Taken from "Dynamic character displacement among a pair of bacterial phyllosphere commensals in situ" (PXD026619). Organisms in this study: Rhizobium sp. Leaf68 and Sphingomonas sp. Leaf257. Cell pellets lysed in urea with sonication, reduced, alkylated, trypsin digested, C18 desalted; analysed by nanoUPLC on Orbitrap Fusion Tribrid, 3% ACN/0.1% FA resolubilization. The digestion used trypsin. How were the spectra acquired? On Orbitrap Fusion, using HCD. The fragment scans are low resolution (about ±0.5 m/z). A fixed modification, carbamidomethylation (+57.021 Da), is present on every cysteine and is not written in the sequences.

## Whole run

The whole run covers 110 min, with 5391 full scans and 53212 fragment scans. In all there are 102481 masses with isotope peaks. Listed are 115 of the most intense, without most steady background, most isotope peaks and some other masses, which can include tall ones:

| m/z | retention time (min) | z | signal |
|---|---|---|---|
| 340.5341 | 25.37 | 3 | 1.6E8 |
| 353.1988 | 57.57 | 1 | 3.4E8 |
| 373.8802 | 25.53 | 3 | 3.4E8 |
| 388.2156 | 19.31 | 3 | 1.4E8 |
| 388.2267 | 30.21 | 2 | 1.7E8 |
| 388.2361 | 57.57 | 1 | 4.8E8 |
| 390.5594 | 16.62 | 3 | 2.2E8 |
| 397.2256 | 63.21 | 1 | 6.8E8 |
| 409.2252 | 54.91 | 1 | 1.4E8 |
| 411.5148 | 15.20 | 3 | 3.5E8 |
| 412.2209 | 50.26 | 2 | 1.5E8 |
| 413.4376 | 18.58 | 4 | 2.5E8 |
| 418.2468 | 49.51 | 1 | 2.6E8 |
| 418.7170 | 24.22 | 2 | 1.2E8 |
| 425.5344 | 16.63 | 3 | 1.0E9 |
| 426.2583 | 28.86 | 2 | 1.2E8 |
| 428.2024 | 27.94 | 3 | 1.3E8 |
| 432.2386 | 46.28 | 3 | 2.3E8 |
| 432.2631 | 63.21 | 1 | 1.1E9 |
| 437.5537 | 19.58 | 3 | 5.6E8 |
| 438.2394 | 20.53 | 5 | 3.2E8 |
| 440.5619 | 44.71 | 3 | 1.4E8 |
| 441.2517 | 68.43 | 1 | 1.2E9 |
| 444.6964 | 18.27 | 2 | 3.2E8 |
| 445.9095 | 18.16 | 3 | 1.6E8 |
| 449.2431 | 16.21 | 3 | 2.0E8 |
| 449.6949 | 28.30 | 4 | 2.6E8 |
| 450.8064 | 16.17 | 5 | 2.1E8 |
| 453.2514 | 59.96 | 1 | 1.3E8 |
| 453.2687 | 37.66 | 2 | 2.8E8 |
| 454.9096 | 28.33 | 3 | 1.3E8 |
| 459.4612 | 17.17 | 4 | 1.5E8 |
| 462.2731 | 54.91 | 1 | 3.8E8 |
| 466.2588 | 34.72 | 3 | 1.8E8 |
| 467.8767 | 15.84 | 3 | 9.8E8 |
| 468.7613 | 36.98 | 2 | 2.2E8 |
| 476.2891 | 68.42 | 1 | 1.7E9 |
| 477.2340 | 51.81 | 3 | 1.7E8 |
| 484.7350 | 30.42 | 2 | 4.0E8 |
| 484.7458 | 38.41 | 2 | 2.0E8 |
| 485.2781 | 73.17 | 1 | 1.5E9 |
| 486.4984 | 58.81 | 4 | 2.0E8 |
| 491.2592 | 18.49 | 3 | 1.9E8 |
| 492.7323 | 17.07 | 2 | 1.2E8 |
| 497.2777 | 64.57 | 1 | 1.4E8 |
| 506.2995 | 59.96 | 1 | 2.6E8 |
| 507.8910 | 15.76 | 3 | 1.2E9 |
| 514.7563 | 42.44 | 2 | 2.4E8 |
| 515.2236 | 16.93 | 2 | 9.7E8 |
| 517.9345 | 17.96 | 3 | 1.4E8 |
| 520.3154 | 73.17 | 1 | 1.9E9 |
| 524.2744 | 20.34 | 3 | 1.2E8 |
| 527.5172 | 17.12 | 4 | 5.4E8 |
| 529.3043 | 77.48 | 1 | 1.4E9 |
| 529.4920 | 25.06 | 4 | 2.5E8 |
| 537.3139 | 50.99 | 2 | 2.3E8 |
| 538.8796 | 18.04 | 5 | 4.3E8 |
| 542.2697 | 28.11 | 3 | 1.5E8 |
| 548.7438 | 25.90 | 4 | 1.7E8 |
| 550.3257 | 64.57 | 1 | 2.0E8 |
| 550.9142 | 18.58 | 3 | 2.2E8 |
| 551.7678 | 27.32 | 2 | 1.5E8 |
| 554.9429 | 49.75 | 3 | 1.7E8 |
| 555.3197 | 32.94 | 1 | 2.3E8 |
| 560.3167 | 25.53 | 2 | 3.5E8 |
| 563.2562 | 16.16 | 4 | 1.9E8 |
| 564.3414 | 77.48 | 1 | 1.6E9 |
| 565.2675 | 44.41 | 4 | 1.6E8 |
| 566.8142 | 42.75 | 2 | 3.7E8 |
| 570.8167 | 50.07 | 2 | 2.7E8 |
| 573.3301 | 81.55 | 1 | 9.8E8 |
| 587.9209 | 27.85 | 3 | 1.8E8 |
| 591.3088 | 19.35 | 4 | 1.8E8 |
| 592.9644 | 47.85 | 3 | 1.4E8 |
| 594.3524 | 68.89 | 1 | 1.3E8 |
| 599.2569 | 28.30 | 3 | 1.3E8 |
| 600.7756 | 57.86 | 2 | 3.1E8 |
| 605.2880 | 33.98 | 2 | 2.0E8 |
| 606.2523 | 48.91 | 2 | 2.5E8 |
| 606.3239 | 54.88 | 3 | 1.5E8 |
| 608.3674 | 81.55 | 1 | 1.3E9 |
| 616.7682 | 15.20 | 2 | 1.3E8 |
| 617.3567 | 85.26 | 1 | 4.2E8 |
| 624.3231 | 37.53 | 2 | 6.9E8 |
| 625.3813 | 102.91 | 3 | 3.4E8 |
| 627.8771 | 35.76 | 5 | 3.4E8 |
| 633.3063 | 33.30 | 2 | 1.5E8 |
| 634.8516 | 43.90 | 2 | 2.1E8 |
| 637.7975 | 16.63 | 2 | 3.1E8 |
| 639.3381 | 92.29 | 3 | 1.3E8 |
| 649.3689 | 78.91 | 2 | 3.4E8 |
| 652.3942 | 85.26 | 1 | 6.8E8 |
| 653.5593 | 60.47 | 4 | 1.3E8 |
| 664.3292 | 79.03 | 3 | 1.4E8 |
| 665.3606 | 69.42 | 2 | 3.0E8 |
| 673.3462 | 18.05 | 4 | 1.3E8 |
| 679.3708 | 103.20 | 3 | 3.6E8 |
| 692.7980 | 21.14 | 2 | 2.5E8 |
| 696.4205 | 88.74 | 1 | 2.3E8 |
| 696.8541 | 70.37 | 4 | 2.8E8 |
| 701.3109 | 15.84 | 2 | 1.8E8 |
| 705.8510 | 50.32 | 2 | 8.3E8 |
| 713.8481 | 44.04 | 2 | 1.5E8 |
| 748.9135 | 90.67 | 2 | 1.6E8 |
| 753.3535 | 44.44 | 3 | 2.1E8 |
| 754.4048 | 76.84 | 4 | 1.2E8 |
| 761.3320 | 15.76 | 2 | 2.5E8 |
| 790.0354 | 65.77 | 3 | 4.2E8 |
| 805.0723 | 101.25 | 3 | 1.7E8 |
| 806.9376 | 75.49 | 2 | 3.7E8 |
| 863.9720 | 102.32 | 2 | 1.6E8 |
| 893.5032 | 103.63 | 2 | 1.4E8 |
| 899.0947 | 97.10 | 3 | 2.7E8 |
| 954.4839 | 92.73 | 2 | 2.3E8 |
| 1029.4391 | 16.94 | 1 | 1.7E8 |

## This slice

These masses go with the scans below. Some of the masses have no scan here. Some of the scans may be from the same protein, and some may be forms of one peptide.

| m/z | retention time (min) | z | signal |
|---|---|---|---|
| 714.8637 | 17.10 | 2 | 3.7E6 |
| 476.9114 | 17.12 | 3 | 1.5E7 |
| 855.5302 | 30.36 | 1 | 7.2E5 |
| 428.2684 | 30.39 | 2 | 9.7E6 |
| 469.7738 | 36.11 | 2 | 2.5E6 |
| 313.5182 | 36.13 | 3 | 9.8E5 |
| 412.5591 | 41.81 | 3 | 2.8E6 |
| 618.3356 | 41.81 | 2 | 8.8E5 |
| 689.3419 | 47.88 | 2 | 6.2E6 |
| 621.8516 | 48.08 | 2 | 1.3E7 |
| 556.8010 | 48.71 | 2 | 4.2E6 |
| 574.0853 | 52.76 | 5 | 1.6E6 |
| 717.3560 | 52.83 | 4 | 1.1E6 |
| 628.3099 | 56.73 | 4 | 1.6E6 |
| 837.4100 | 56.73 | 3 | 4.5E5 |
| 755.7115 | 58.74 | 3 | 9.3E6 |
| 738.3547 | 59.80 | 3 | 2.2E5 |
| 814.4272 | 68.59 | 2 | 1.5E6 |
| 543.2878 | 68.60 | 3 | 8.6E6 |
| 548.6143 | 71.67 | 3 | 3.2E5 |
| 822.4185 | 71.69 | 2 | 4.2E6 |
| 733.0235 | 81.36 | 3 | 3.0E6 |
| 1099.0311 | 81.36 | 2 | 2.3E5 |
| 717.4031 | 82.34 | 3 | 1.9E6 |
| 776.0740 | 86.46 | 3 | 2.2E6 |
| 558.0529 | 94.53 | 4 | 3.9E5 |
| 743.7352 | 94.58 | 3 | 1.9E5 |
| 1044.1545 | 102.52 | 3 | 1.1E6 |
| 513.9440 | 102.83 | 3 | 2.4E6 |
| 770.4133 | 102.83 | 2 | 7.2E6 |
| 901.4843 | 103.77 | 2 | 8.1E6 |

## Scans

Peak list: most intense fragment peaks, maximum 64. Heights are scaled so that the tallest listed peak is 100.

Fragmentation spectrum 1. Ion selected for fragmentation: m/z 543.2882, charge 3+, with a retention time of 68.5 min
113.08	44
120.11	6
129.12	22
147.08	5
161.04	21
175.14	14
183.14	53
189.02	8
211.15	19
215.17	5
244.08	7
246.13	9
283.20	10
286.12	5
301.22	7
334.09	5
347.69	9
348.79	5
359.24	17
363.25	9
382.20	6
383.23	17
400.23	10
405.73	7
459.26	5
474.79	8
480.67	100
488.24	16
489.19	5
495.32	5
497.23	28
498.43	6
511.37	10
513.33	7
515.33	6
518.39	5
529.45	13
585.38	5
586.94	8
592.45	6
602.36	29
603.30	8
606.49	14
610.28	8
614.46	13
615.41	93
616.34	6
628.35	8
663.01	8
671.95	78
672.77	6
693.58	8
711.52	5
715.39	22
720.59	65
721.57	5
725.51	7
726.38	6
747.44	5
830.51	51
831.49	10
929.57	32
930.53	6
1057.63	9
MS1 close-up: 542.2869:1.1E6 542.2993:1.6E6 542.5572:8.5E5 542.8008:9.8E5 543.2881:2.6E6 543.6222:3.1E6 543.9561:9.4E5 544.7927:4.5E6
Suggested sequence: GMPLGDKVDLNELAR (99%)
Source protein: CDC48 family AAA ATPase (HKX05_11800, A0A7Y7URY0, Sphingomonas sanguinis)
Peaks accounted for:
  161.04 a2
  175.14 y1
  189.02 b2
  246.13 y2
  286.12 b3
  359.24 y3
  480.67 y13+++
  488.24 y4
  489.19 y4 isotope
  529.45 y9++
  585.38 y5-NH3
  586.94 y10++
  602.36 y5
  603.30 y5 isotope
  606.49 y11-H2O++
  615.41 y11++
  663.01 y12-H2O++
  671.95 y12++
  711.52 y13-H2O++
  715.39 y6
  720.59 y13++
  830.51 y7
  831.49 y7 isotope
  929.57 y8
  930.53 y8 isotope
  1057.63 y9

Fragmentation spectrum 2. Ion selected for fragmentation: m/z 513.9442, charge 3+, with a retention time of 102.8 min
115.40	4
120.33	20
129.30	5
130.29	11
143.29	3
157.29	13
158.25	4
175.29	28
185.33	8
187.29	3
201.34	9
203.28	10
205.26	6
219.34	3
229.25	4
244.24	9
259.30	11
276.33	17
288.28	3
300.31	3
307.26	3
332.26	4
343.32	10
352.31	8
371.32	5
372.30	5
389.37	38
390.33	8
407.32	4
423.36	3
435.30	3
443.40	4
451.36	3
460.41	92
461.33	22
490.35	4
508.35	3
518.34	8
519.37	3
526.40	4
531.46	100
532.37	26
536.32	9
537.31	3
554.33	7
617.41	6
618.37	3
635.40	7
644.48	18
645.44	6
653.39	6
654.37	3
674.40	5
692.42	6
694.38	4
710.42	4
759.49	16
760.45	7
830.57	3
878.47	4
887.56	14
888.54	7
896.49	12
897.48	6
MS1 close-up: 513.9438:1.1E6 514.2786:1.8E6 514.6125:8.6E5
Suggested sequence: TTFGFVGADLAALTR (99%)
Source protein: CDC48 family AAA ATPase (HKX05_11800, A0A7Y7URY0, Sphingomonas sanguinis)
Peaks accounted for:
  120.33 imm. F
  157.29 y1-H2O
  175.29 y1
  203.28 b2
  259.30 y2-NH3
  276.33 y2
  332.26 b3-H2O
  389.37 y3
  390.33 y3 isotope
  407.32 b4
  443.40 y4-NH3
  460.41 y4
  461.33 y4 isotope
  526.40 a5
  531.46 y5
  532.37 y5 isotope
  536.32 b5-H2O
  537.31 b5-H2O isotope
  554.33 b5
  635.40 b6-H2O
  644.48 y6
  645.44 y6 isotope
  653.39 b6
  654.37 b6 isotope
  692.42 b7-H2O
  710.42 b7
  759.49 y7
  760.45 y7 isotope
  830.57 y8
  878.47 b9-H2O
  887.56 y9
  888.54 y9 isotope
  896.49 b9
  897.48 b9 isotope

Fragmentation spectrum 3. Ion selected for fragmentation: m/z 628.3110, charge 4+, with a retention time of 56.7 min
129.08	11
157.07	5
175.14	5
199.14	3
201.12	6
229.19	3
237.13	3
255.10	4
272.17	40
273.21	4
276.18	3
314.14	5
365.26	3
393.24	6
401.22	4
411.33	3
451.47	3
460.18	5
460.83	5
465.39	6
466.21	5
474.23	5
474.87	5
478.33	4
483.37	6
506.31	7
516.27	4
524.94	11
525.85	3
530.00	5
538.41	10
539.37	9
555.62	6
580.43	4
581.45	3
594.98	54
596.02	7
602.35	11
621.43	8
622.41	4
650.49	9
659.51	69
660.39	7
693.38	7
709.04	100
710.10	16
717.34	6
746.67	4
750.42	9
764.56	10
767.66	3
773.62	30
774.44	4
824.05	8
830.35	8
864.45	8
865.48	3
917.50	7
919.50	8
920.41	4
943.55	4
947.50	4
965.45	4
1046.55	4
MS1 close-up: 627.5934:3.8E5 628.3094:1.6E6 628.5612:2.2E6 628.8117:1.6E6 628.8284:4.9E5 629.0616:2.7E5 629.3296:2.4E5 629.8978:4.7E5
Suggested sequence: GVVHIDENTEVELRPEYEEPR (99%)
Source protein: CDC48 family AAA ATPase (HKX05_11800, A0A7Y7URY0, Sphingomonas sanguinis)
Peaks accounted for:
  129.08 a2 or b3++
  175.14 y1
  201.12 y3++
  272.17 y2
  393.24 b4
  401.22 y3
  506.31 b5
  538.41 y8++
  594.98 y9++
  621.43 b6
  622.41 b6 isotope
  650.49 y10-H2O++
  659.51 y10++
  693.38 y5
  709.04 y11++
  750.42 b7
  764.56 y12-H2O++
  773.62 y12++
  824.05 y13++
  864.45 b8
  865.48 b8 isotope
  919.50 y7
  920.41 y7 isotope
  947.50 b9-H2O
  965.45 b9

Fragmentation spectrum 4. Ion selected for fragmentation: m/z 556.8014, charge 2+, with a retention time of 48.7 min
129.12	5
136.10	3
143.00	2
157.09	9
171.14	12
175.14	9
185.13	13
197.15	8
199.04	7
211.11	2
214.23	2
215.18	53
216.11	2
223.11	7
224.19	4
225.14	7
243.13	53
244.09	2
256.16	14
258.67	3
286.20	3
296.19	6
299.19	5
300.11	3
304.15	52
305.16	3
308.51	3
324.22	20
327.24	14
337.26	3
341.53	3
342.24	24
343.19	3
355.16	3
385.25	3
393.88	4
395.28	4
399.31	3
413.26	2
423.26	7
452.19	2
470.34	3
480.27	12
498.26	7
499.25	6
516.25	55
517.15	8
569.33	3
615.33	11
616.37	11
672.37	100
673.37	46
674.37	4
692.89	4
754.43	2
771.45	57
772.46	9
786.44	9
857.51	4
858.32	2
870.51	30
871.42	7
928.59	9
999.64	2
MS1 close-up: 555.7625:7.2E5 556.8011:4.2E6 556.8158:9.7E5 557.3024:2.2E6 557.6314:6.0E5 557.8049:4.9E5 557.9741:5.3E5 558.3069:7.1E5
Suggested sequence: EIVVGVPDER (99%)
Source protein: CDC48 family AAA ATPase (HKX05_11800, A0A7Y7URY0, Sphingomonas sanguinis)
Peaks accounted for:
  157.09 y1-H2O
  175.14 y1
  215.18 a2
  225.14 b2-H2O
  243.13 b2
  286.20 y2-H2O
  304.15 y2
  324.22 b3-H2O
  342.24 b3
  413.26 a4
  423.26 b4-H2O
  470.34 a5
  480.27 b5-H2O
  516.25 y4
  517.15 y4 isotope
  615.33 y5
  672.37 y6
  673.37 y6 isotope
  754.43 y7-NH3
  771.45 y7
  772.46 y7 isotope
  870.51 y8
  871.42 y8 isotope

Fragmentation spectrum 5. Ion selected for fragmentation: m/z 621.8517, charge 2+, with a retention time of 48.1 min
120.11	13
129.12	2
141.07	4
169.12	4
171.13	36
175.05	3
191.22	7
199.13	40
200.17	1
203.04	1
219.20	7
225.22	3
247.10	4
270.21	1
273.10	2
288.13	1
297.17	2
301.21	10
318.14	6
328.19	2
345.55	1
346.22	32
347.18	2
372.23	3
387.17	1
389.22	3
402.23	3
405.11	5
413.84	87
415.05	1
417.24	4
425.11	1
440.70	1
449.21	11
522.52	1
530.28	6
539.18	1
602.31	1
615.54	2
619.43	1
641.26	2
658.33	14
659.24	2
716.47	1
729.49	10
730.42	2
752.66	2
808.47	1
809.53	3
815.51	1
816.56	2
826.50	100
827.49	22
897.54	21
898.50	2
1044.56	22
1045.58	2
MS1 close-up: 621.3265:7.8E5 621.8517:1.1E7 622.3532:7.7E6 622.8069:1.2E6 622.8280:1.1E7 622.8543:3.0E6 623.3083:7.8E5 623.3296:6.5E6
Suggested sequence: VVFAPAQQNLR (99%)
Source protein: CDC48 family AAA ATPase (HKX05_11800, A0A7Y7URY0, Sphingomonas sanguinis)
Peaks accounted for:
  120.11 imm. F
  171.13 a2
  175.05 y1
  199.13 b2
  318.14 a3
  346.22 b3
  389.22 a4
  402.23 y3
  413.84 y7++
  417.24 b4
  449.21 y8++
  530.28 y4
  658.33 y5
  659.24 y5 isotope
  729.49 y6
  730.42 y6 isotope
  809.53 y7-NH3
  826.50 y7
  827.49 y7 isotope
  897.54 y8
  898.50 y8 isotope
  1044.56 y9
  1045.58 y9 isotope

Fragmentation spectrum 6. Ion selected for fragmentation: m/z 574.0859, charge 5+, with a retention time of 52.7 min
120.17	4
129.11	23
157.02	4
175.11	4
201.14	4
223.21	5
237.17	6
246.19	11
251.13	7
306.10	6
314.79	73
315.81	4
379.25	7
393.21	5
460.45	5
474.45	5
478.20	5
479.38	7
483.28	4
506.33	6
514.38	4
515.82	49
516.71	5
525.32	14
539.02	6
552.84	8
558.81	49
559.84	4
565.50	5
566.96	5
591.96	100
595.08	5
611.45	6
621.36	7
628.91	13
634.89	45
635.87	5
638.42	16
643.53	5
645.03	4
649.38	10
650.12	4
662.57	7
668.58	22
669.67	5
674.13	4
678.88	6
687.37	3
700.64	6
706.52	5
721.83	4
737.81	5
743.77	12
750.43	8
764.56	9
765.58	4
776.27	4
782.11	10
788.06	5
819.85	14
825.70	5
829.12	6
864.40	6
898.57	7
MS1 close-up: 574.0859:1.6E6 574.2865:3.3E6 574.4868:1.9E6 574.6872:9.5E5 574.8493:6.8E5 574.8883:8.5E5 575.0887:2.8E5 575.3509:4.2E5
Relative to scan 3, this peptide measures about 356.18 Da heavier. The peaks in common include scan 3's b4, b5, b6, b7, b8 and y1.
Suggested sequence: GVVHIDENTEVELRPEYEEPREAR (98%)
Source protein: CDC48 family AAA ATPase (HKX05_11800, A0A7Y7URY0, Sphingomonas sanguinis)
Peaks accounted for:
  129.11 a2
  157.02 b2
  175.11 y1
  246.19 y2
  314.79 y5++
  393.21 b4
  506.33 b5
  515.82 y12+++
  525.32 y8++
  552.84 y13-H2O+++
  558.81 y13+++
  591.96 y14+++
  621.36 b6
  634.89 y15+++
  638.42 y10++
  668.58 y16+++
  743.77 y18-H2O+++ or y18-NH3+++
  750.43 b7
  782.11 y19-H2O+++ or y19-NH3+++
  864.40 b8

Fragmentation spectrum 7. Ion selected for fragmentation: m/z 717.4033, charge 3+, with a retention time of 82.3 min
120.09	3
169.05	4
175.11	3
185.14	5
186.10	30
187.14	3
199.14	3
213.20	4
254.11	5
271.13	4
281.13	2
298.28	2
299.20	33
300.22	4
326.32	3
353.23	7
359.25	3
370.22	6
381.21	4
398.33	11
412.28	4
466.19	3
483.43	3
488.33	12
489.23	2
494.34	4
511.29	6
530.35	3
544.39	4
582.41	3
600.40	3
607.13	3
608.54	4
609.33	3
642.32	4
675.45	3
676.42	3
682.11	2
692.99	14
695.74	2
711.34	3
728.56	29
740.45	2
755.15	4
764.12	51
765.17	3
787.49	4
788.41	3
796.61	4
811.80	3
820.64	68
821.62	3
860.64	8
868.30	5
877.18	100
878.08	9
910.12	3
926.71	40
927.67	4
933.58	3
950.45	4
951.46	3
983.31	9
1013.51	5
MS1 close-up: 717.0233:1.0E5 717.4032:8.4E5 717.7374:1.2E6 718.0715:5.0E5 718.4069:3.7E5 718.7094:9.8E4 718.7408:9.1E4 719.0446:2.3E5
Suggested sequence: ANLVIIAATNRPEAIDEALR (99%)
Source protein: CDC48 family AAA ATPase (HKX05_11800, A0A7Y7URY0, Sphingomonas sanguinis)
Peaks accounted for:
  169.05 b2-NH3
  175.11 y1
  186.10 b2
  299.20 b3
  359.25 y3
  381.21 b4-NH3
  398.33 b4
  488.33 y4
  489.23 y4 isotope
  494.34 b5-NH3
  511.29 b5
  642.32 y11++
  692.99 y12++
  728.56 y13++
  764.12 y14++
  787.49 y7
  820.64 y15++
  877.18 y16++
  926.71 y17++
  983.31 y18++
  1013.51 y9

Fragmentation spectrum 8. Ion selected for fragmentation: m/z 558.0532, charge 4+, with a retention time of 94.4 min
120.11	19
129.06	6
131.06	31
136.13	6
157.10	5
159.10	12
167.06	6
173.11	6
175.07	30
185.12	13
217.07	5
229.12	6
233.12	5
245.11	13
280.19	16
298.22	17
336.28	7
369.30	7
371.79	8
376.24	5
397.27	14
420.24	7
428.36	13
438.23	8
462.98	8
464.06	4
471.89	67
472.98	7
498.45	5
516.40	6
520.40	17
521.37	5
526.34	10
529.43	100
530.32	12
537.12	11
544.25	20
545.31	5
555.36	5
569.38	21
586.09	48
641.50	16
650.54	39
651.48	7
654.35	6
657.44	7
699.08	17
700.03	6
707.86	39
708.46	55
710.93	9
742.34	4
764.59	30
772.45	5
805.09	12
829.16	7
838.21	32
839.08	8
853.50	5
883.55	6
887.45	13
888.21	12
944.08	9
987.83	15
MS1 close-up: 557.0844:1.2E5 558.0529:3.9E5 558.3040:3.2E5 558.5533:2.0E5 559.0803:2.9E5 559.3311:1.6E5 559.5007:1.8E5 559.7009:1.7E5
Suggested sequence: SAPSIVFIDEIDSIAPKRDR (99%)
Source protein: CDC48 family AAA ATPase (HKX05_11800, A0A7Y7URY0, Sphingomonas sanguinis)
Peaks accounted for:
  120.11 imm. F
  131.06 a2
  157.10 y1-H2O
  159.10 b2
  175.07 y1
  336.28 y5++
  371.79 y6++
  438.23 b5-H2O
  471.89 y8++
  529.43 y9++
  555.36 b6
  586.09 y10++
  641.50 y11-H2O++ or b18-H2O+++
  650.54 y11++
  654.35 y5-NH3
  699.08 y12-H2O++
  707.86 y12++
  742.34 y6
  764.59 y13++
  838.21 y14++
  883.55 b17-H2O++
  887.45 y15++
  944.08 y16++
  987.83 y17++

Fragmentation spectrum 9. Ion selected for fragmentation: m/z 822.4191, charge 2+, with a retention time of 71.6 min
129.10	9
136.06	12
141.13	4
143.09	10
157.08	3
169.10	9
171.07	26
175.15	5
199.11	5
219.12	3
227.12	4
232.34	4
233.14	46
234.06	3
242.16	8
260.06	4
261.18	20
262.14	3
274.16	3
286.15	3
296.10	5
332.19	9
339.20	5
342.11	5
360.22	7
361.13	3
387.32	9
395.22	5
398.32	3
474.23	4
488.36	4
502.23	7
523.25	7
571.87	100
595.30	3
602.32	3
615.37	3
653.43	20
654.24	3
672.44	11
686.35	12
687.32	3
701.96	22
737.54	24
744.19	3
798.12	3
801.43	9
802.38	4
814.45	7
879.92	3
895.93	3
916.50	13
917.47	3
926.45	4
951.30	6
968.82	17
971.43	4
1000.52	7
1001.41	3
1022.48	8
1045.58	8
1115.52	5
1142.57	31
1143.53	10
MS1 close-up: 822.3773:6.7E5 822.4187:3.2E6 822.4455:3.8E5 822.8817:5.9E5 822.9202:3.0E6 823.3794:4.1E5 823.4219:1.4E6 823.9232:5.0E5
Suggested sequence: AVAPYPEDEGLDLVR (99%)
Source protein: a variant or close relative of CDC48 family AAA ATPase (HKX05_11800, A0A7Y7URY0, Sphingomonas sanguinis)
Peaks accounted for:
  136.06 imm. Y
  143.09 a2
  157.08 y1-H2O
  171.07 b2
  175.15 y1
  242.16 b3
  274.16 y2
  339.20 b4
  387.32 y3
  474.23 a5
  523.25 y9++
  571.87 y10++
  615.37 y5
  653.43 y11++
  672.44 y6
  701.96 y12++
  737.54 y13++
  801.43 y7
  802.38 y7 isotope
  916.50 y8
  917.47 y8 isotope
  1045.58 y9
  1142.57 y10
  1143.53 y10 isotope

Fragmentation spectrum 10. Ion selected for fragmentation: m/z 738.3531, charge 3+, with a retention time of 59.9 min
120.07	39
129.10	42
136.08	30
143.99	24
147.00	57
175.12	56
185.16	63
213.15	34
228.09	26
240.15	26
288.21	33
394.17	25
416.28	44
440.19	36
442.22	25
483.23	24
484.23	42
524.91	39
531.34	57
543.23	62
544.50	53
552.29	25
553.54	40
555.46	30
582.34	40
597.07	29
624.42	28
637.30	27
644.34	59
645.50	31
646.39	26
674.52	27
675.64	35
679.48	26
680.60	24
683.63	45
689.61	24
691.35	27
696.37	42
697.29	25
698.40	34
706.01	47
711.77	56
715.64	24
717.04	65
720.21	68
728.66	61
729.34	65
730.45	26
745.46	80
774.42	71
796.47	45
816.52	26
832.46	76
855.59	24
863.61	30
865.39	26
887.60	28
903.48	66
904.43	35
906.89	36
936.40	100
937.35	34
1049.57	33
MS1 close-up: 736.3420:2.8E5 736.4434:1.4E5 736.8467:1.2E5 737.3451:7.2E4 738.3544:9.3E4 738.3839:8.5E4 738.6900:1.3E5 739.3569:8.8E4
Suggested sequence: RADVTYDDIGGM[+15.9949]ASTIDQLR (99%)
Source protein: CDC48 family AAA ATPase (HKX05_11800, A0A7Y7URY0, Sphingomonas sanguinis)
Peaks accounted for:
  129.10 a1
  136.08 imm. Y
  175.12 y1
  228.09 b2
  288.21 y2
  416.28 y3
  442.22 b4
  531.34 y4
  543.23 b5
  582.34 b11++
  644.34 y5
  645.50 y5 isotope
  691.35 b13++
  745.46 y6
  832.46 y7
  903.48 y8
  904.43 y8 isotope
  936.40 b8
  937.35 b8 isotope
  1049.57 b9

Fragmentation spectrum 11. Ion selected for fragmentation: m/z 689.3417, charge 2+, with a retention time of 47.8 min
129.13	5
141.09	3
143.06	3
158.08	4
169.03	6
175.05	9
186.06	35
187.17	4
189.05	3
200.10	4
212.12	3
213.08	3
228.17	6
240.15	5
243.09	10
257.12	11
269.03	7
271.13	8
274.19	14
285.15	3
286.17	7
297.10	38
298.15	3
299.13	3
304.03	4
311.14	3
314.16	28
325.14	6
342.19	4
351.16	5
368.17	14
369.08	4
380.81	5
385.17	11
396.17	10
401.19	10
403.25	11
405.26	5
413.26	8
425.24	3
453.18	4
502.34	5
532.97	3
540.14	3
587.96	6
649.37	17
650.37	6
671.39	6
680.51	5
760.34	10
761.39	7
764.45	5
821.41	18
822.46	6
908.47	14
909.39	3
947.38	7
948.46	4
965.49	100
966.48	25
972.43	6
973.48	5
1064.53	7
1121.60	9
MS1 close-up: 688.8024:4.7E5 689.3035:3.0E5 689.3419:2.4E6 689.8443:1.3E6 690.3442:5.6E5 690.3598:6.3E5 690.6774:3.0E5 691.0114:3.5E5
Suggested sequence: ANAGVGSGDFVEVR (99%)
Source protein: CDC48 family AAA ATPase (HKX05_11800, A0A7Y7URY0, Sphingomonas sanguinis)
Peaks accounted for:
  169.03 b2-NH3
  175.05 y1
  186.06 b2
  240.15 b3-NH3
  257.12 b3
  274.19 y2
  286.17 a4
  297.10 b4-NH3
  314.16 b4
  385.17 a5 or y3-H2O
  396.17 b5-NH3
  403.25 y3
  413.26 b5
  453.18 b6-NH3
  502.34 y4
  532.97 y10++
  649.37 y5
  650.37 y5 isotope
  680.51 prec-H2O++
  764.45 y6
  821.41 y7
  822.46 y7 isotope
  908.47 y8
  909.39 y8 isotope
  965.49 y9
  966.48 y9 isotope
  1064.53 y10
  1121.60 y11

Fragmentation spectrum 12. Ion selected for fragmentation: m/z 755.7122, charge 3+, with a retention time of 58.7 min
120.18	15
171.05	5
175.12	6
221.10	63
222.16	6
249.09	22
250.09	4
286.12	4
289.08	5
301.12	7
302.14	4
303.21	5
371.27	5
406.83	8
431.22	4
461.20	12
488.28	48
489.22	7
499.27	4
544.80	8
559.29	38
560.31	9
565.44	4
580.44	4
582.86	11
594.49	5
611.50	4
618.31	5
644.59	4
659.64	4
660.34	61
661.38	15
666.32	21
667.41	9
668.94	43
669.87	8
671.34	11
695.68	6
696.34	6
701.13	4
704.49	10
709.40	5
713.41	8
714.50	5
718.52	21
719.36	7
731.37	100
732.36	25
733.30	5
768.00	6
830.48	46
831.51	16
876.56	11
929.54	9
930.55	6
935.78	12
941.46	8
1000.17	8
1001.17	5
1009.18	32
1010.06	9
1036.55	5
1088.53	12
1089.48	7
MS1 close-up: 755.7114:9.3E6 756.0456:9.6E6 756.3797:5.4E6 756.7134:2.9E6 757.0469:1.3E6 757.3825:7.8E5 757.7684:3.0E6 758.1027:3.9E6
Suggested sequence: TFFNRPLCQGDVVATAGQQR (99%)
Source protein: CDC48 family AAA ATPase (HKX05_11800, A0A7Y7URY0, Sphingomonas sanguinis)
Peaks accounted for:
  120.18 imm. F
  175.12 y1
  221.10 a2
  249.09 b2
  286.12 y2-NH3
  303.21 y2
  431.22 y3
  488.28 y4
  489.22 y4 isotope
  559.29 y5
  560.31 y5 isotope
  582.86 b9++
  611.50 b10++
  660.34 y6
  661.38 y6 isotope
  666.32 b5
  667.41 b5 isotope
  668.94 b11++
  709.40 b12-H2O++
  713.41 y7-H2O
  714.50 y7-H2O isotope
  718.52 b12++
  731.37 y7
  732.36 y7 isotope
  768.00 b13++
  830.48 y8
  831.51 y8 isotope
  876.56 b7
  929.54 y9
  930.55 y9 isotope
  935.78 y17++
  1009.18 y18++
  1036.55 b8

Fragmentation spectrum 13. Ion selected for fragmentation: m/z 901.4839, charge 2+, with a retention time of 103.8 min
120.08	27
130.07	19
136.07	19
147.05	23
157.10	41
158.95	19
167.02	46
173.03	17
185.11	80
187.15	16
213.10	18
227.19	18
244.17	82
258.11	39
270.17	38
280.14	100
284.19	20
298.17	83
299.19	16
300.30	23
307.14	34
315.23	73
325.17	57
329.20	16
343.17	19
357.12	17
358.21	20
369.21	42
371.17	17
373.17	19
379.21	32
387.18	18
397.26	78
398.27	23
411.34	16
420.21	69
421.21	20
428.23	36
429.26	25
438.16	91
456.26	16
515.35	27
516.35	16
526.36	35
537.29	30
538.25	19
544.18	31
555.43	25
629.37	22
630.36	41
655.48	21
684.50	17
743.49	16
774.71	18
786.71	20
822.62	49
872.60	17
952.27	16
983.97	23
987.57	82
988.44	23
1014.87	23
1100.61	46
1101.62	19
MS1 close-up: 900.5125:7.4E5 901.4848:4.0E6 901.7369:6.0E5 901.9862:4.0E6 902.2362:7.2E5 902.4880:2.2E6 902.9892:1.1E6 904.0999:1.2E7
Relative to scan 8, this peptide measures about 427.23 Da lighter. Shared peaks include scan 8's b2 and b6. Moved by the same mass: that scan's y6 to 315.23 (y3 here).
Suggested sequence: SAPSIVFIDEIDSIAPK (99%)
Source protein: CDC48 family AAA ATPase (HKX05_11800, A0A7Y7URY0, Sphingomonas sanguinis)
Peaks accounted for:
  120.08 imm. F
  130.07 y1-NH3
  147.05 y1
  158.95 b2
  227.19 y2-NH3
  244.17 y2
  315.23 y3
  325.17 b4-H2O
  343.17 b4
  411.34 y4-NH3
  428.23 y4
  438.16 b5-H2O
  456.26 b5
  515.35 y5
  537.29 b6-H2O
  555.43 b6
  630.36 y6
  743.49 y7
  822.62 y15++
  872.60 y8
  987.57 y9
  988.44 y9 isotope
  1100.61 y10
  1101.62 y10 isotope

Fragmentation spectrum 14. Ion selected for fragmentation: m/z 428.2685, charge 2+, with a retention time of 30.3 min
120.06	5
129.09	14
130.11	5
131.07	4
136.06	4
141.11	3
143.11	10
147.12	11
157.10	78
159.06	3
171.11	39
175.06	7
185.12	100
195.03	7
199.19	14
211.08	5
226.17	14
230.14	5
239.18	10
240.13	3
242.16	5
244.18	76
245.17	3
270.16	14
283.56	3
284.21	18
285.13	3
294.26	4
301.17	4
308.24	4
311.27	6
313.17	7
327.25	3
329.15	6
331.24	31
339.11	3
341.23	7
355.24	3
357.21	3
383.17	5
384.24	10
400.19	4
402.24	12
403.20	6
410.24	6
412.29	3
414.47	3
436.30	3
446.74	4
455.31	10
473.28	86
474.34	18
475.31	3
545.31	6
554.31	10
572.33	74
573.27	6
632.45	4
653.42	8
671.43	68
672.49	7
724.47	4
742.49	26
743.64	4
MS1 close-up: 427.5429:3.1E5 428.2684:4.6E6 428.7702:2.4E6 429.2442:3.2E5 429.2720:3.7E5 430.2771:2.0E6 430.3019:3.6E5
Suggested sequence: LAVVAASPK (99%)
Source protein: CDC48 family AAA ATPase (HKX05_11800, A0A7Y7URY0, Sphingomonas sanguinis)
Peaks accounted for:
  129.09 y1-H2O
  147.12 y1
  157.10 a2
  185.12 b2
  226.17 y2-H2O
  244.18 y2
  284.21 b3
  313.17 y3-H2O
  331.24 y3
  384.24 y4-H2O
  402.24 y4
  436.30 b5-H2O
  455.31 y5-H2O
  473.28 y5
  474.34 y5 isotope
  554.31 y6-H2O
  572.33 y6
  573.27 y6 isotope
  653.42 y7-H2O
  671.43 y7
  672.49 y7 isotope
  724.47 y8-H2O
  742.49 y8
  743.64 y8 isotope

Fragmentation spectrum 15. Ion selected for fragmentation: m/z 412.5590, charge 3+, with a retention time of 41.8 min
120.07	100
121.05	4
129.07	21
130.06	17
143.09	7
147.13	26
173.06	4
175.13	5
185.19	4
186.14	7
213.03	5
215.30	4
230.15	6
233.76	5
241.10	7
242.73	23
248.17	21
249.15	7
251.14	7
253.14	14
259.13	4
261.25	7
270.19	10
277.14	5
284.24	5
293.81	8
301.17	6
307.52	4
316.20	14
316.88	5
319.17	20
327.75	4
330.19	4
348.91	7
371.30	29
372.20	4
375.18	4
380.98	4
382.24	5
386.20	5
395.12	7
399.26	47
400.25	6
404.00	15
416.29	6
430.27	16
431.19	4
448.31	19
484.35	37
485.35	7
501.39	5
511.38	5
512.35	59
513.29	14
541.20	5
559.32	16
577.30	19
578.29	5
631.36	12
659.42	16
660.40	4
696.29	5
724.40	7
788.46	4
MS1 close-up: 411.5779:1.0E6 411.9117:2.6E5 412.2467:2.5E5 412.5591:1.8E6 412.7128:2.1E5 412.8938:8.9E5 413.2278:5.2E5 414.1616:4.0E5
Suggested sequence: LREIFEEATK (99%)
Source protein: CDC48 family AAA ATPase (HKX05_11800, A0A7Y7URY0, Sphingomonas sanguinis)
Peaks accounted for:
  120.07 imm. F
  129.07 y1-H2O
  147.13 y1
  230.15 y2-H2O
  248.17 y2
  253.14 b2-NH3
  270.19 b2
  301.17 y3-H2O
  319.17 y3
  330.19 b5++
  371.30 a3
  382.24 b3-NH3
  399.26 b3
  400.25 b3 isotope
  430.27 y4-H2O
  448.31 y4
  512.35 b4
  513.29 b4 isotope
  559.32 y5-H2O
  577.30 y5
  578.29 y5 isotope
  659.42 b5
  660.40 b5 isotope
  724.40 y6
  788.46 b6

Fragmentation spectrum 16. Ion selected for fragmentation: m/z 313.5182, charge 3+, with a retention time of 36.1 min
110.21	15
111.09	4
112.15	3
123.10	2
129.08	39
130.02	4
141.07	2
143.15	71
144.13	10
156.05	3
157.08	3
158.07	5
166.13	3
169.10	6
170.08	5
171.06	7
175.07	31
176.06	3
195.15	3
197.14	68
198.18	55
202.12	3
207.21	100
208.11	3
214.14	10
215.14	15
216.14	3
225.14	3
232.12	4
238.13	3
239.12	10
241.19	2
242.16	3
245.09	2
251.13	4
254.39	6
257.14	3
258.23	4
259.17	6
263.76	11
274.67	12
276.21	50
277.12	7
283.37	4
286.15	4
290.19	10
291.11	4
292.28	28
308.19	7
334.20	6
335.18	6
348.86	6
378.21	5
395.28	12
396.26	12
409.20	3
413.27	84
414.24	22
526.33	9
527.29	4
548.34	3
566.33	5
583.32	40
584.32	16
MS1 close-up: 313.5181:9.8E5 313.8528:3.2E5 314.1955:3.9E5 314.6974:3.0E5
Suggested sequence: EILGIHTR (99%)
Source protein: CDC48 family AAA ATPase (HKX05_11800, A0A7Y7URY0, Sphingomonas sanguinis)
Peaks accounted for:
  110.21 imm. H
  175.07 y1
  207.21 b4++
  215.14 a2
  225.14 b2-H2O
  259.17 y2-NH3
  263.76 y4++ or b5++
  276.21 y2
  292.28 y5++
  395.28 y3-H2O or b4-H2O
  413.27 y3 or b4
  526.33 y4 or b5
  583.32 y5
  584.32 y5 isotope

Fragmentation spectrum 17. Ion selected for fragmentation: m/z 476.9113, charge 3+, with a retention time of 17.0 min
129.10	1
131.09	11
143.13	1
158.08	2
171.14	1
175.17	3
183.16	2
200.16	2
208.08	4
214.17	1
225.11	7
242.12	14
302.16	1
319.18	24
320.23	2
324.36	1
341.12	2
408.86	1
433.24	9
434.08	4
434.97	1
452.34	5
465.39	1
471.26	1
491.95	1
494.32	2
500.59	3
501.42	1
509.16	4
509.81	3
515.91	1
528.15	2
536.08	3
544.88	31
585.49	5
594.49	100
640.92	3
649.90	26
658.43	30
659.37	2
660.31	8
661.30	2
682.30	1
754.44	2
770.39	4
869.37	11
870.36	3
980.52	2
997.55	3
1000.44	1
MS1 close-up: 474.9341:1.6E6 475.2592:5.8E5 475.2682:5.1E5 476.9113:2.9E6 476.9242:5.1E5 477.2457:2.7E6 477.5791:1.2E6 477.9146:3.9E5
Suggested sequence: IQVANSRPEDSGR (99%)
Source protein: CDC48 family AAA ATPase (HKX05_11800, A0A7Y7URY0, Sphingomonas sanguinis)
Peaks accounted for:
  175.17 y1
  225.11 b2-NH3
  242.12 b2
  319.18 y3
  452.34 y8++
  544.88 y10++
  594.49 y11++
  658.43 y12++
  660.31 y6
  661.30 y6 isotope

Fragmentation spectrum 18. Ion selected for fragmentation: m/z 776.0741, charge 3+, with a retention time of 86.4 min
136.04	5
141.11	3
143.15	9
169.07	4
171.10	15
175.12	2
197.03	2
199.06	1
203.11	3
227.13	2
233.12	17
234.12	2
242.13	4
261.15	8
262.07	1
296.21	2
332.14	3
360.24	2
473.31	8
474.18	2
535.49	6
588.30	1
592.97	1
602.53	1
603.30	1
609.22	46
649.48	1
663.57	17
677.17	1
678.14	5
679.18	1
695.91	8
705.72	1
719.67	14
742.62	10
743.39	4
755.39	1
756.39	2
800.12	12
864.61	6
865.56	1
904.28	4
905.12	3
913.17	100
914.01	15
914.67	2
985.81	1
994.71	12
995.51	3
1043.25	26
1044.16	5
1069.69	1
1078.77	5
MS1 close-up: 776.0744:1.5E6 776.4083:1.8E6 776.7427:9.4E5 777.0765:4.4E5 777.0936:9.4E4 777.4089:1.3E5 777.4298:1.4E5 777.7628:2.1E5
Compared with scan 9, this peptide measures about 682.38 Da heavier. The peaks in common include that scan's b2 and b3. Moved by the same mass, divided by the ion's charge: that scan's y9++ to 864.61 (y15++ here), y10++ to 913.17 (y16++ here), y11++ to 994.71 (y17++ here), y12++ to 1043.25 (y18++ here), y13++ to 1078.77 (y19++ here).
Suggested sequence: AVAPYPEDEGLDLVRIDGLQR (99%)
Source protein: a variant or close relative of CDC48 family AAA ATPase (HKX05_11800, A0A7Y7URY0, Sphingomonas sanguinis)
Peaks accounted for:
  136.04 imm. Y
  143.15 a2
  171.10 b2
  242.13 b3
  473.31 y4
  474.18 y4 isotope
  535.49 y9++
  609.22 y16+++
  663.57 y17+++
  678.14 y12++
  695.91 y18+++
  719.67 y19+++
  742.62 y13++
  800.12 y14++
  864.61 y15++
  913.17 y16++
  994.71 y17++
  1043.25 y18++
  1078.77 y19++

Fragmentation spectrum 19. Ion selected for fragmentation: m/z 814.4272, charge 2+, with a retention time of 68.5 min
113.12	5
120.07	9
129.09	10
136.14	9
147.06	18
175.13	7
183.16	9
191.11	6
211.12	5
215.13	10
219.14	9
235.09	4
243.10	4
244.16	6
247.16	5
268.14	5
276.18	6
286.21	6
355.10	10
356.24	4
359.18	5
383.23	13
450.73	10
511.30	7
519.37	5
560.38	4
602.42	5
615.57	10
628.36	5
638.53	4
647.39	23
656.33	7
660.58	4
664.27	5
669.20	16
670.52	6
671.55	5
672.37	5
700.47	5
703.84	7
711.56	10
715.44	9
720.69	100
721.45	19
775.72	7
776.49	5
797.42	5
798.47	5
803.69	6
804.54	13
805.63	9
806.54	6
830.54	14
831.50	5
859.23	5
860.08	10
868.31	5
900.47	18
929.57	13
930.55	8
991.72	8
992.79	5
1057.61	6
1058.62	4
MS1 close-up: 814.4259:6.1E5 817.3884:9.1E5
The same neutral mass as scan 1, at another charge and at about the same time. The peaks in common include that scan's y3, y5, y6, y7, y8, y9, y11++ and y13++.
Suggested sequence: GMPLGDKVDLNELAR (99%)
Source protein: CDC48 family AAA ATPase (HKX05_11800, A0A7Y7URY0, Sphingomonas sanguinis)
Peaks accounted for:
  175.13 y1
  268.14 b3-H2O
  286.21 b3
  359.18 y3
  602.42 y5
  615.57 y11++
  711.56 y13-H2O++
  715.44 y6
  720.69 y13++
  830.54 y7
  831.50 y7 isotope
  929.57 y8
  930.55 y8 isotope
  1057.61 y9
  1058.62 y9 isotope

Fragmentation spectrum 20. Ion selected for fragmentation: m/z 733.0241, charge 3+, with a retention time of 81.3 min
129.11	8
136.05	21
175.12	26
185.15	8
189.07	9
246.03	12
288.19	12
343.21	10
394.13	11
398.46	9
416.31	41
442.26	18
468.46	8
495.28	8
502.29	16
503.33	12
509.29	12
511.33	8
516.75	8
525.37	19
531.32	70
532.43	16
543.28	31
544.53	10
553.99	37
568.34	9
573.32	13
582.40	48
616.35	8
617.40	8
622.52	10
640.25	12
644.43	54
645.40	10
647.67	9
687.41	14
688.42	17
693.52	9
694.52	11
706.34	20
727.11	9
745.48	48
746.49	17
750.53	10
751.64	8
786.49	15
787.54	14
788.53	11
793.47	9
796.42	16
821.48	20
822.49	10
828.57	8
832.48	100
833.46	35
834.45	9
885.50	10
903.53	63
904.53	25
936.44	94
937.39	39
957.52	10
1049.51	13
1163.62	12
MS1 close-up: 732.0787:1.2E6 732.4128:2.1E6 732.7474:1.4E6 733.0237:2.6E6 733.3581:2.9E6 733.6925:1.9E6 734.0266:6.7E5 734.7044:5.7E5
Compared with scan 10, the neutral mass is about 15.99 Da lighter. Recurring here: that scan's y1, y2, y3, y4, y5, y6, y7 and y8.
Suggested sequence: RADVTYDDIGGMASTIDQLR (99%)
Source protein: CDC48 family AAA ATPase (HKX05_11800, A0A7Y7URY0, Sphingomonas sanguinis)
Peaks accounted for:
  129.11 a1
  136.05 imm. Y
  175.12 y1
  288.19 y2
  343.21 b3
  416.31 y3
  442.26 b4
  525.37 b9++ or b5-H2O
  531.32 y4
  532.43 y4 isotope
  543.28 b5
  553.99 b10++
  573.32 b11-H2O++
  582.40 b11++
  622.52 y12-H2O++
  644.43 y5
  645.40 y5 isotope
  688.42 b6-H2O
  706.34 b6
  745.48 y6
  821.48 b7
  822.49 b7 isotope
  832.48 y7
  833.46 y7 isotope
  885.50 y8-H2O
  903.53 y8
  904.53 y8 isotope
  936.44 b8
  937.39 b8 isotope
  1049.51 b9
  1163.62 b11

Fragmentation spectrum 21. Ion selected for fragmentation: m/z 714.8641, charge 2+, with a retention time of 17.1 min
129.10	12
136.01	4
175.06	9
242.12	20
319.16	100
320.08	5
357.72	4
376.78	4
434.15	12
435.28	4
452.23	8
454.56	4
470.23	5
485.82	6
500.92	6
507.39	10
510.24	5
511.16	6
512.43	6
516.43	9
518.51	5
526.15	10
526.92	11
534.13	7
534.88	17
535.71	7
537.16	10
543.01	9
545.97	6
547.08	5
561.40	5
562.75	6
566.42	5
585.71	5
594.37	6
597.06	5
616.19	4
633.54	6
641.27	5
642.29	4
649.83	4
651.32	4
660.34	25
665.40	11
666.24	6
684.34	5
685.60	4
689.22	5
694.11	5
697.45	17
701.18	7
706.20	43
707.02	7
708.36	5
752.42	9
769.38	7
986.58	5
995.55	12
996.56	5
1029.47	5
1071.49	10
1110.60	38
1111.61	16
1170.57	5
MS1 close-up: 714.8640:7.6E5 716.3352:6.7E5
Same neutral mass as scan 17, in a different charge state and at about the same time. Shared peaks include that scan's b2, y1, y3, y6, y8++ and y11++.
Suggested sequence: IQVANSRPEDSGR (99%)
Source protein: CDC48 family AAA ATPase (HKX05_11800, A0A7Y7URY0, Sphingomonas sanguinis)
Peaks accounted for:
  175.06 y1
  242.12 b2
  319.16 y3
  434.15 y4
  435.28 y4 isotope
  452.23 y8++
  526.15 b5
  594.37 y11++
  660.34 y6
  706.20 prec-H2O++
  752.42 b7-NH3
  769.38 b7
  995.55 b9
  996.56 b9 isotope
  1071.49 y10-NH3
  1110.60 b10
  1111.61 b10 isotope
  1170.57 y11-NH3

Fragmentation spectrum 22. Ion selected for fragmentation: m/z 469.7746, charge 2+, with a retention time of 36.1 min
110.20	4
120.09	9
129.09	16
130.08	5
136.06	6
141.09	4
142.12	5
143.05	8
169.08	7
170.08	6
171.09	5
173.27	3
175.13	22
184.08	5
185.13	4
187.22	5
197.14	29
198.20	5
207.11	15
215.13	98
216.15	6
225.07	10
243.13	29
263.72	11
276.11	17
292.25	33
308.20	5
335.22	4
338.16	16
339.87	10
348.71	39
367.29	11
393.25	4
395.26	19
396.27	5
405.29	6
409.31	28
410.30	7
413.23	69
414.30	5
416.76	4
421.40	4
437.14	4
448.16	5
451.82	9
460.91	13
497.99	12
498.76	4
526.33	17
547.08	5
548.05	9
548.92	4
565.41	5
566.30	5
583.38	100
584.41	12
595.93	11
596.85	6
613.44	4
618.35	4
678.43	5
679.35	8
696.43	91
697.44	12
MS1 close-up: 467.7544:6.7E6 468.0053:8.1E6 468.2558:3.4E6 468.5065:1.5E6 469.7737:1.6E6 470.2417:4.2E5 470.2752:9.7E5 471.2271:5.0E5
The same neutral mass as scan 16, in a different charge state and at about the same time. The peaks in common include that scan's y1, y2, y5 and y5++.
Suggested sequence: EILGIHTR (99%)
Source protein: CDC48 family AAA ATPase (HKX05_11800, A0A7Y7URY0, Sphingomonas sanguinis)
Peaks accounted for:
  110.20 imm. H
  175.13 y1
  215.13 a2
  225.07 b2-H2O
  243.13 b2
  263.72 y4++
  276.11 y2
  292.25 y5++
  338.16 b3-H2O
  339.87 y6-H2O++
  348.71 y6++
  395.26 b4-H2O or y3-H2O
  405.29 y7++
  413.23 y3 or b4
  460.91 prec-H2O++
  526.33 y4 or b5
  565.41 y5-H2O
  583.38 y5
  584.41 y5 isotope
  678.43 y6-H2O
  679.35 y6-NH3
  696.43 y6
  697.44 y6 isotope

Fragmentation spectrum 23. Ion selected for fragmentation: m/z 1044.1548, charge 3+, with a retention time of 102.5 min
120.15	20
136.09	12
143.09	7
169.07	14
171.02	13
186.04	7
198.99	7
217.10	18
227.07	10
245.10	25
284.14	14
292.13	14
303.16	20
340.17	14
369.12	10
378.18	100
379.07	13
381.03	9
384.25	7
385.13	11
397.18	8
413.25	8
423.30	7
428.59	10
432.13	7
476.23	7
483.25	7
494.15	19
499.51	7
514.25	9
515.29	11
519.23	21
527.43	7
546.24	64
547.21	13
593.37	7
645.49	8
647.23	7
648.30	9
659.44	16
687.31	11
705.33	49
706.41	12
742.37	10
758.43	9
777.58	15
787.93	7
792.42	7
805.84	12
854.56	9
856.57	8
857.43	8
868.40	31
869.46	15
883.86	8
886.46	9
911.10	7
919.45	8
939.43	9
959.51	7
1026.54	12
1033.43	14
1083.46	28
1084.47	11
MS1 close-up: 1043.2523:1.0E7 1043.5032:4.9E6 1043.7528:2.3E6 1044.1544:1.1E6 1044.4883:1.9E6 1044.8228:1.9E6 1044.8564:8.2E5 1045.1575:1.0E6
Suggested sequence: AVANESDAQFFLINGPEIMGSAYGESEQR (99%)
Source protein: CDC48 family AAA ATPase (HKX05_11800, A0A7Y7URY0, Sphingomonas sanguinis)
Peaks accounted for:
  120.15 imm. F
  136.09 imm. Y
  143.09 a2
  171.02 b2
  303.16 y2
  432.13 y3
  519.23 y4
  648.30 y5
  687.31 b7
  705.33 y6
  706.41 y6 isotope
  758.43 b8
  777.58 y14++
  805.84 y15++
  868.40 y7
  869.46 y7 isotope
  886.46 b9
  919.45 y17++
  939.43 y8
  1026.54 y9
  1033.43 b10
  1083.46 y10
  1084.47 y10 isotope

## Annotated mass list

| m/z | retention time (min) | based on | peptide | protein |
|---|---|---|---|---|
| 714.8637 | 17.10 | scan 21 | IQVANSRPEDSGR | CDC48 family AAA ATPase (A0A7Y7URY0) |
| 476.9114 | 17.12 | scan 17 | IQVANSRPEDSGR | CDC48 family AAA ATPase (A0A7Y7URY0) |
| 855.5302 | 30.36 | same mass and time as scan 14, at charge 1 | LAVVAASPK | CDC48 family AAA ATPase (A0A7Y7URY0) |
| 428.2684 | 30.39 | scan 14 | LAVVAASPK | CDC48 family AAA ATPase (A0A7Y7URY0) |
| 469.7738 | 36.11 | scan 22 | EILGIHTR | CDC48 family AAA ATPase (A0A7Y7URY0) |
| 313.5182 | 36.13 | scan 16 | EILGIHTR | CDC48 family AAA ATPase (A0A7Y7URY0) |
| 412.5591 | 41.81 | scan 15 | LREIFEEATK | CDC48 family AAA ATPase (A0A7Y7URY0) |
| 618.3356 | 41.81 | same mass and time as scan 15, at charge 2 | LREIFEEATK | CDC48 family AAA ATPase (A0A7Y7URY0) |
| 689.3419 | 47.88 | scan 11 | ANAGVGSGDFVEVR | CDC48 family AAA ATPase (A0A7Y7URY0) |
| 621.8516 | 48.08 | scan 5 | VVFAPAQQNLR | CDC48 family AAA ATPase (A0A7Y7URY0) |
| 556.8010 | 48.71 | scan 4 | EIVVGVPDER | CDC48 family AAA ATPase (A0A7Y7URY0) |
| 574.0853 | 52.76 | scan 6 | GVVHIDENTEVELRPEYEEPREAR | CDC48 family AAA ATPase (A0A7Y7URY0) |
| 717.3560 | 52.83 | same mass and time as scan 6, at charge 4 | GVVHIDENTEVELRPEYEEPREAR | CDC48 family AAA ATPase (A0A7Y7URY0) |
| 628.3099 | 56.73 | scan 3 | GVVHIDENTEVELRPEYEEPR | CDC48 family AAA ATPase (A0A7Y7URY0) |
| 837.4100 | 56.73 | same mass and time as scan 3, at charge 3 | GVVHIDENTEVELRPEYEEPR | CDC48 family AAA ATPase (A0A7Y7URY0) |
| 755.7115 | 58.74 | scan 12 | TFFNRPLCQGDVVATAGQQR | CDC48 family AAA ATPase (A0A7Y7URY0) |
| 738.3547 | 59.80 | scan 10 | RADVTYDDIGGM[+15.9949]ASTIDQLR | CDC48 family AAA ATPase (A0A7Y7URY0) |
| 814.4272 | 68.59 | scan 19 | GMPLGDKVDLNELAR | CDC48 family AAA ATPase (A0A7Y7URY0) |
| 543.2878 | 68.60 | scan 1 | GMPLGDKVDLNELAR | CDC48 family AAA ATPase (A0A7Y7URY0) |
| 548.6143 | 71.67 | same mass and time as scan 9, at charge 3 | AVAPYPEDEGLDLVR | a variant or close relative of CDC48 family AAA ATPase (A0A7Y7URY0) |
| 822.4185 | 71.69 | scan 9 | AVAPYPEDEGLDLVR | a variant or close relative of CDC48 family AAA ATPase (A0A7Y7URY0) |
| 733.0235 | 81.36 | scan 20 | RADVTYDDIGGMASTIDQLR | CDC48 family AAA ATPase (A0A7Y7URY0) |
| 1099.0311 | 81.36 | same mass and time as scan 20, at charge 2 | RADVTYDDIGGMASTIDQLR | CDC48 family AAA ATPase (A0A7Y7URY0) |
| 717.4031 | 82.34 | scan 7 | ANLVIIAATNRPEAIDEALR | CDC48 family AAA ATPase (A0A7Y7URY0) |
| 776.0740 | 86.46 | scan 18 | AVAPYPEDEGLDLVRIDGLQR | a variant or close relative of CDC48 family AAA ATPase (A0A7Y7URY0) |
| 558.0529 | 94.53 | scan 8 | SAPSIVFIDEIDSIAPKRDR | CDC48 family AAA ATPase (A0A7Y7URY0) |
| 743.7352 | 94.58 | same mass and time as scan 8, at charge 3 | SAPSIVFIDEIDSIAPKRDR | CDC48 family AAA ATPase (A0A7Y7URY0) |
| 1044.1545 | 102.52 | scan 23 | AVANESDAQFFLINGPEIMGSAYGESEQR | CDC48 family AAA ATPase (A0A7Y7URY0) |
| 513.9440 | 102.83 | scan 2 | TTFGFVGADLAALTR | CDC48 family AAA ATPase (A0A7Y7URY0) |
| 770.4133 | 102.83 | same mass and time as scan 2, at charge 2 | TTFGFVGADLAALTR | CDC48 family AAA ATPase (A0A7Y7URY0) |
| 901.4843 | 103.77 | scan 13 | SAPSIVFIDEIDSIAPK | CDC48 family AAA ATPase (A0A7Y7URY0) |

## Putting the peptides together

- Scans 1, 2, 3, 4, 5, 6, 7, 8, 9, 10, 11, 12, 13, 14, 15, 16, 17, 18, 19, 20, 21, 22 and 23: 19 peptides of CDC48 family AAA ATPase (HKX05_11800, A0A7Y7URY0, Sphingomonas sanguinis) or of its close relatives.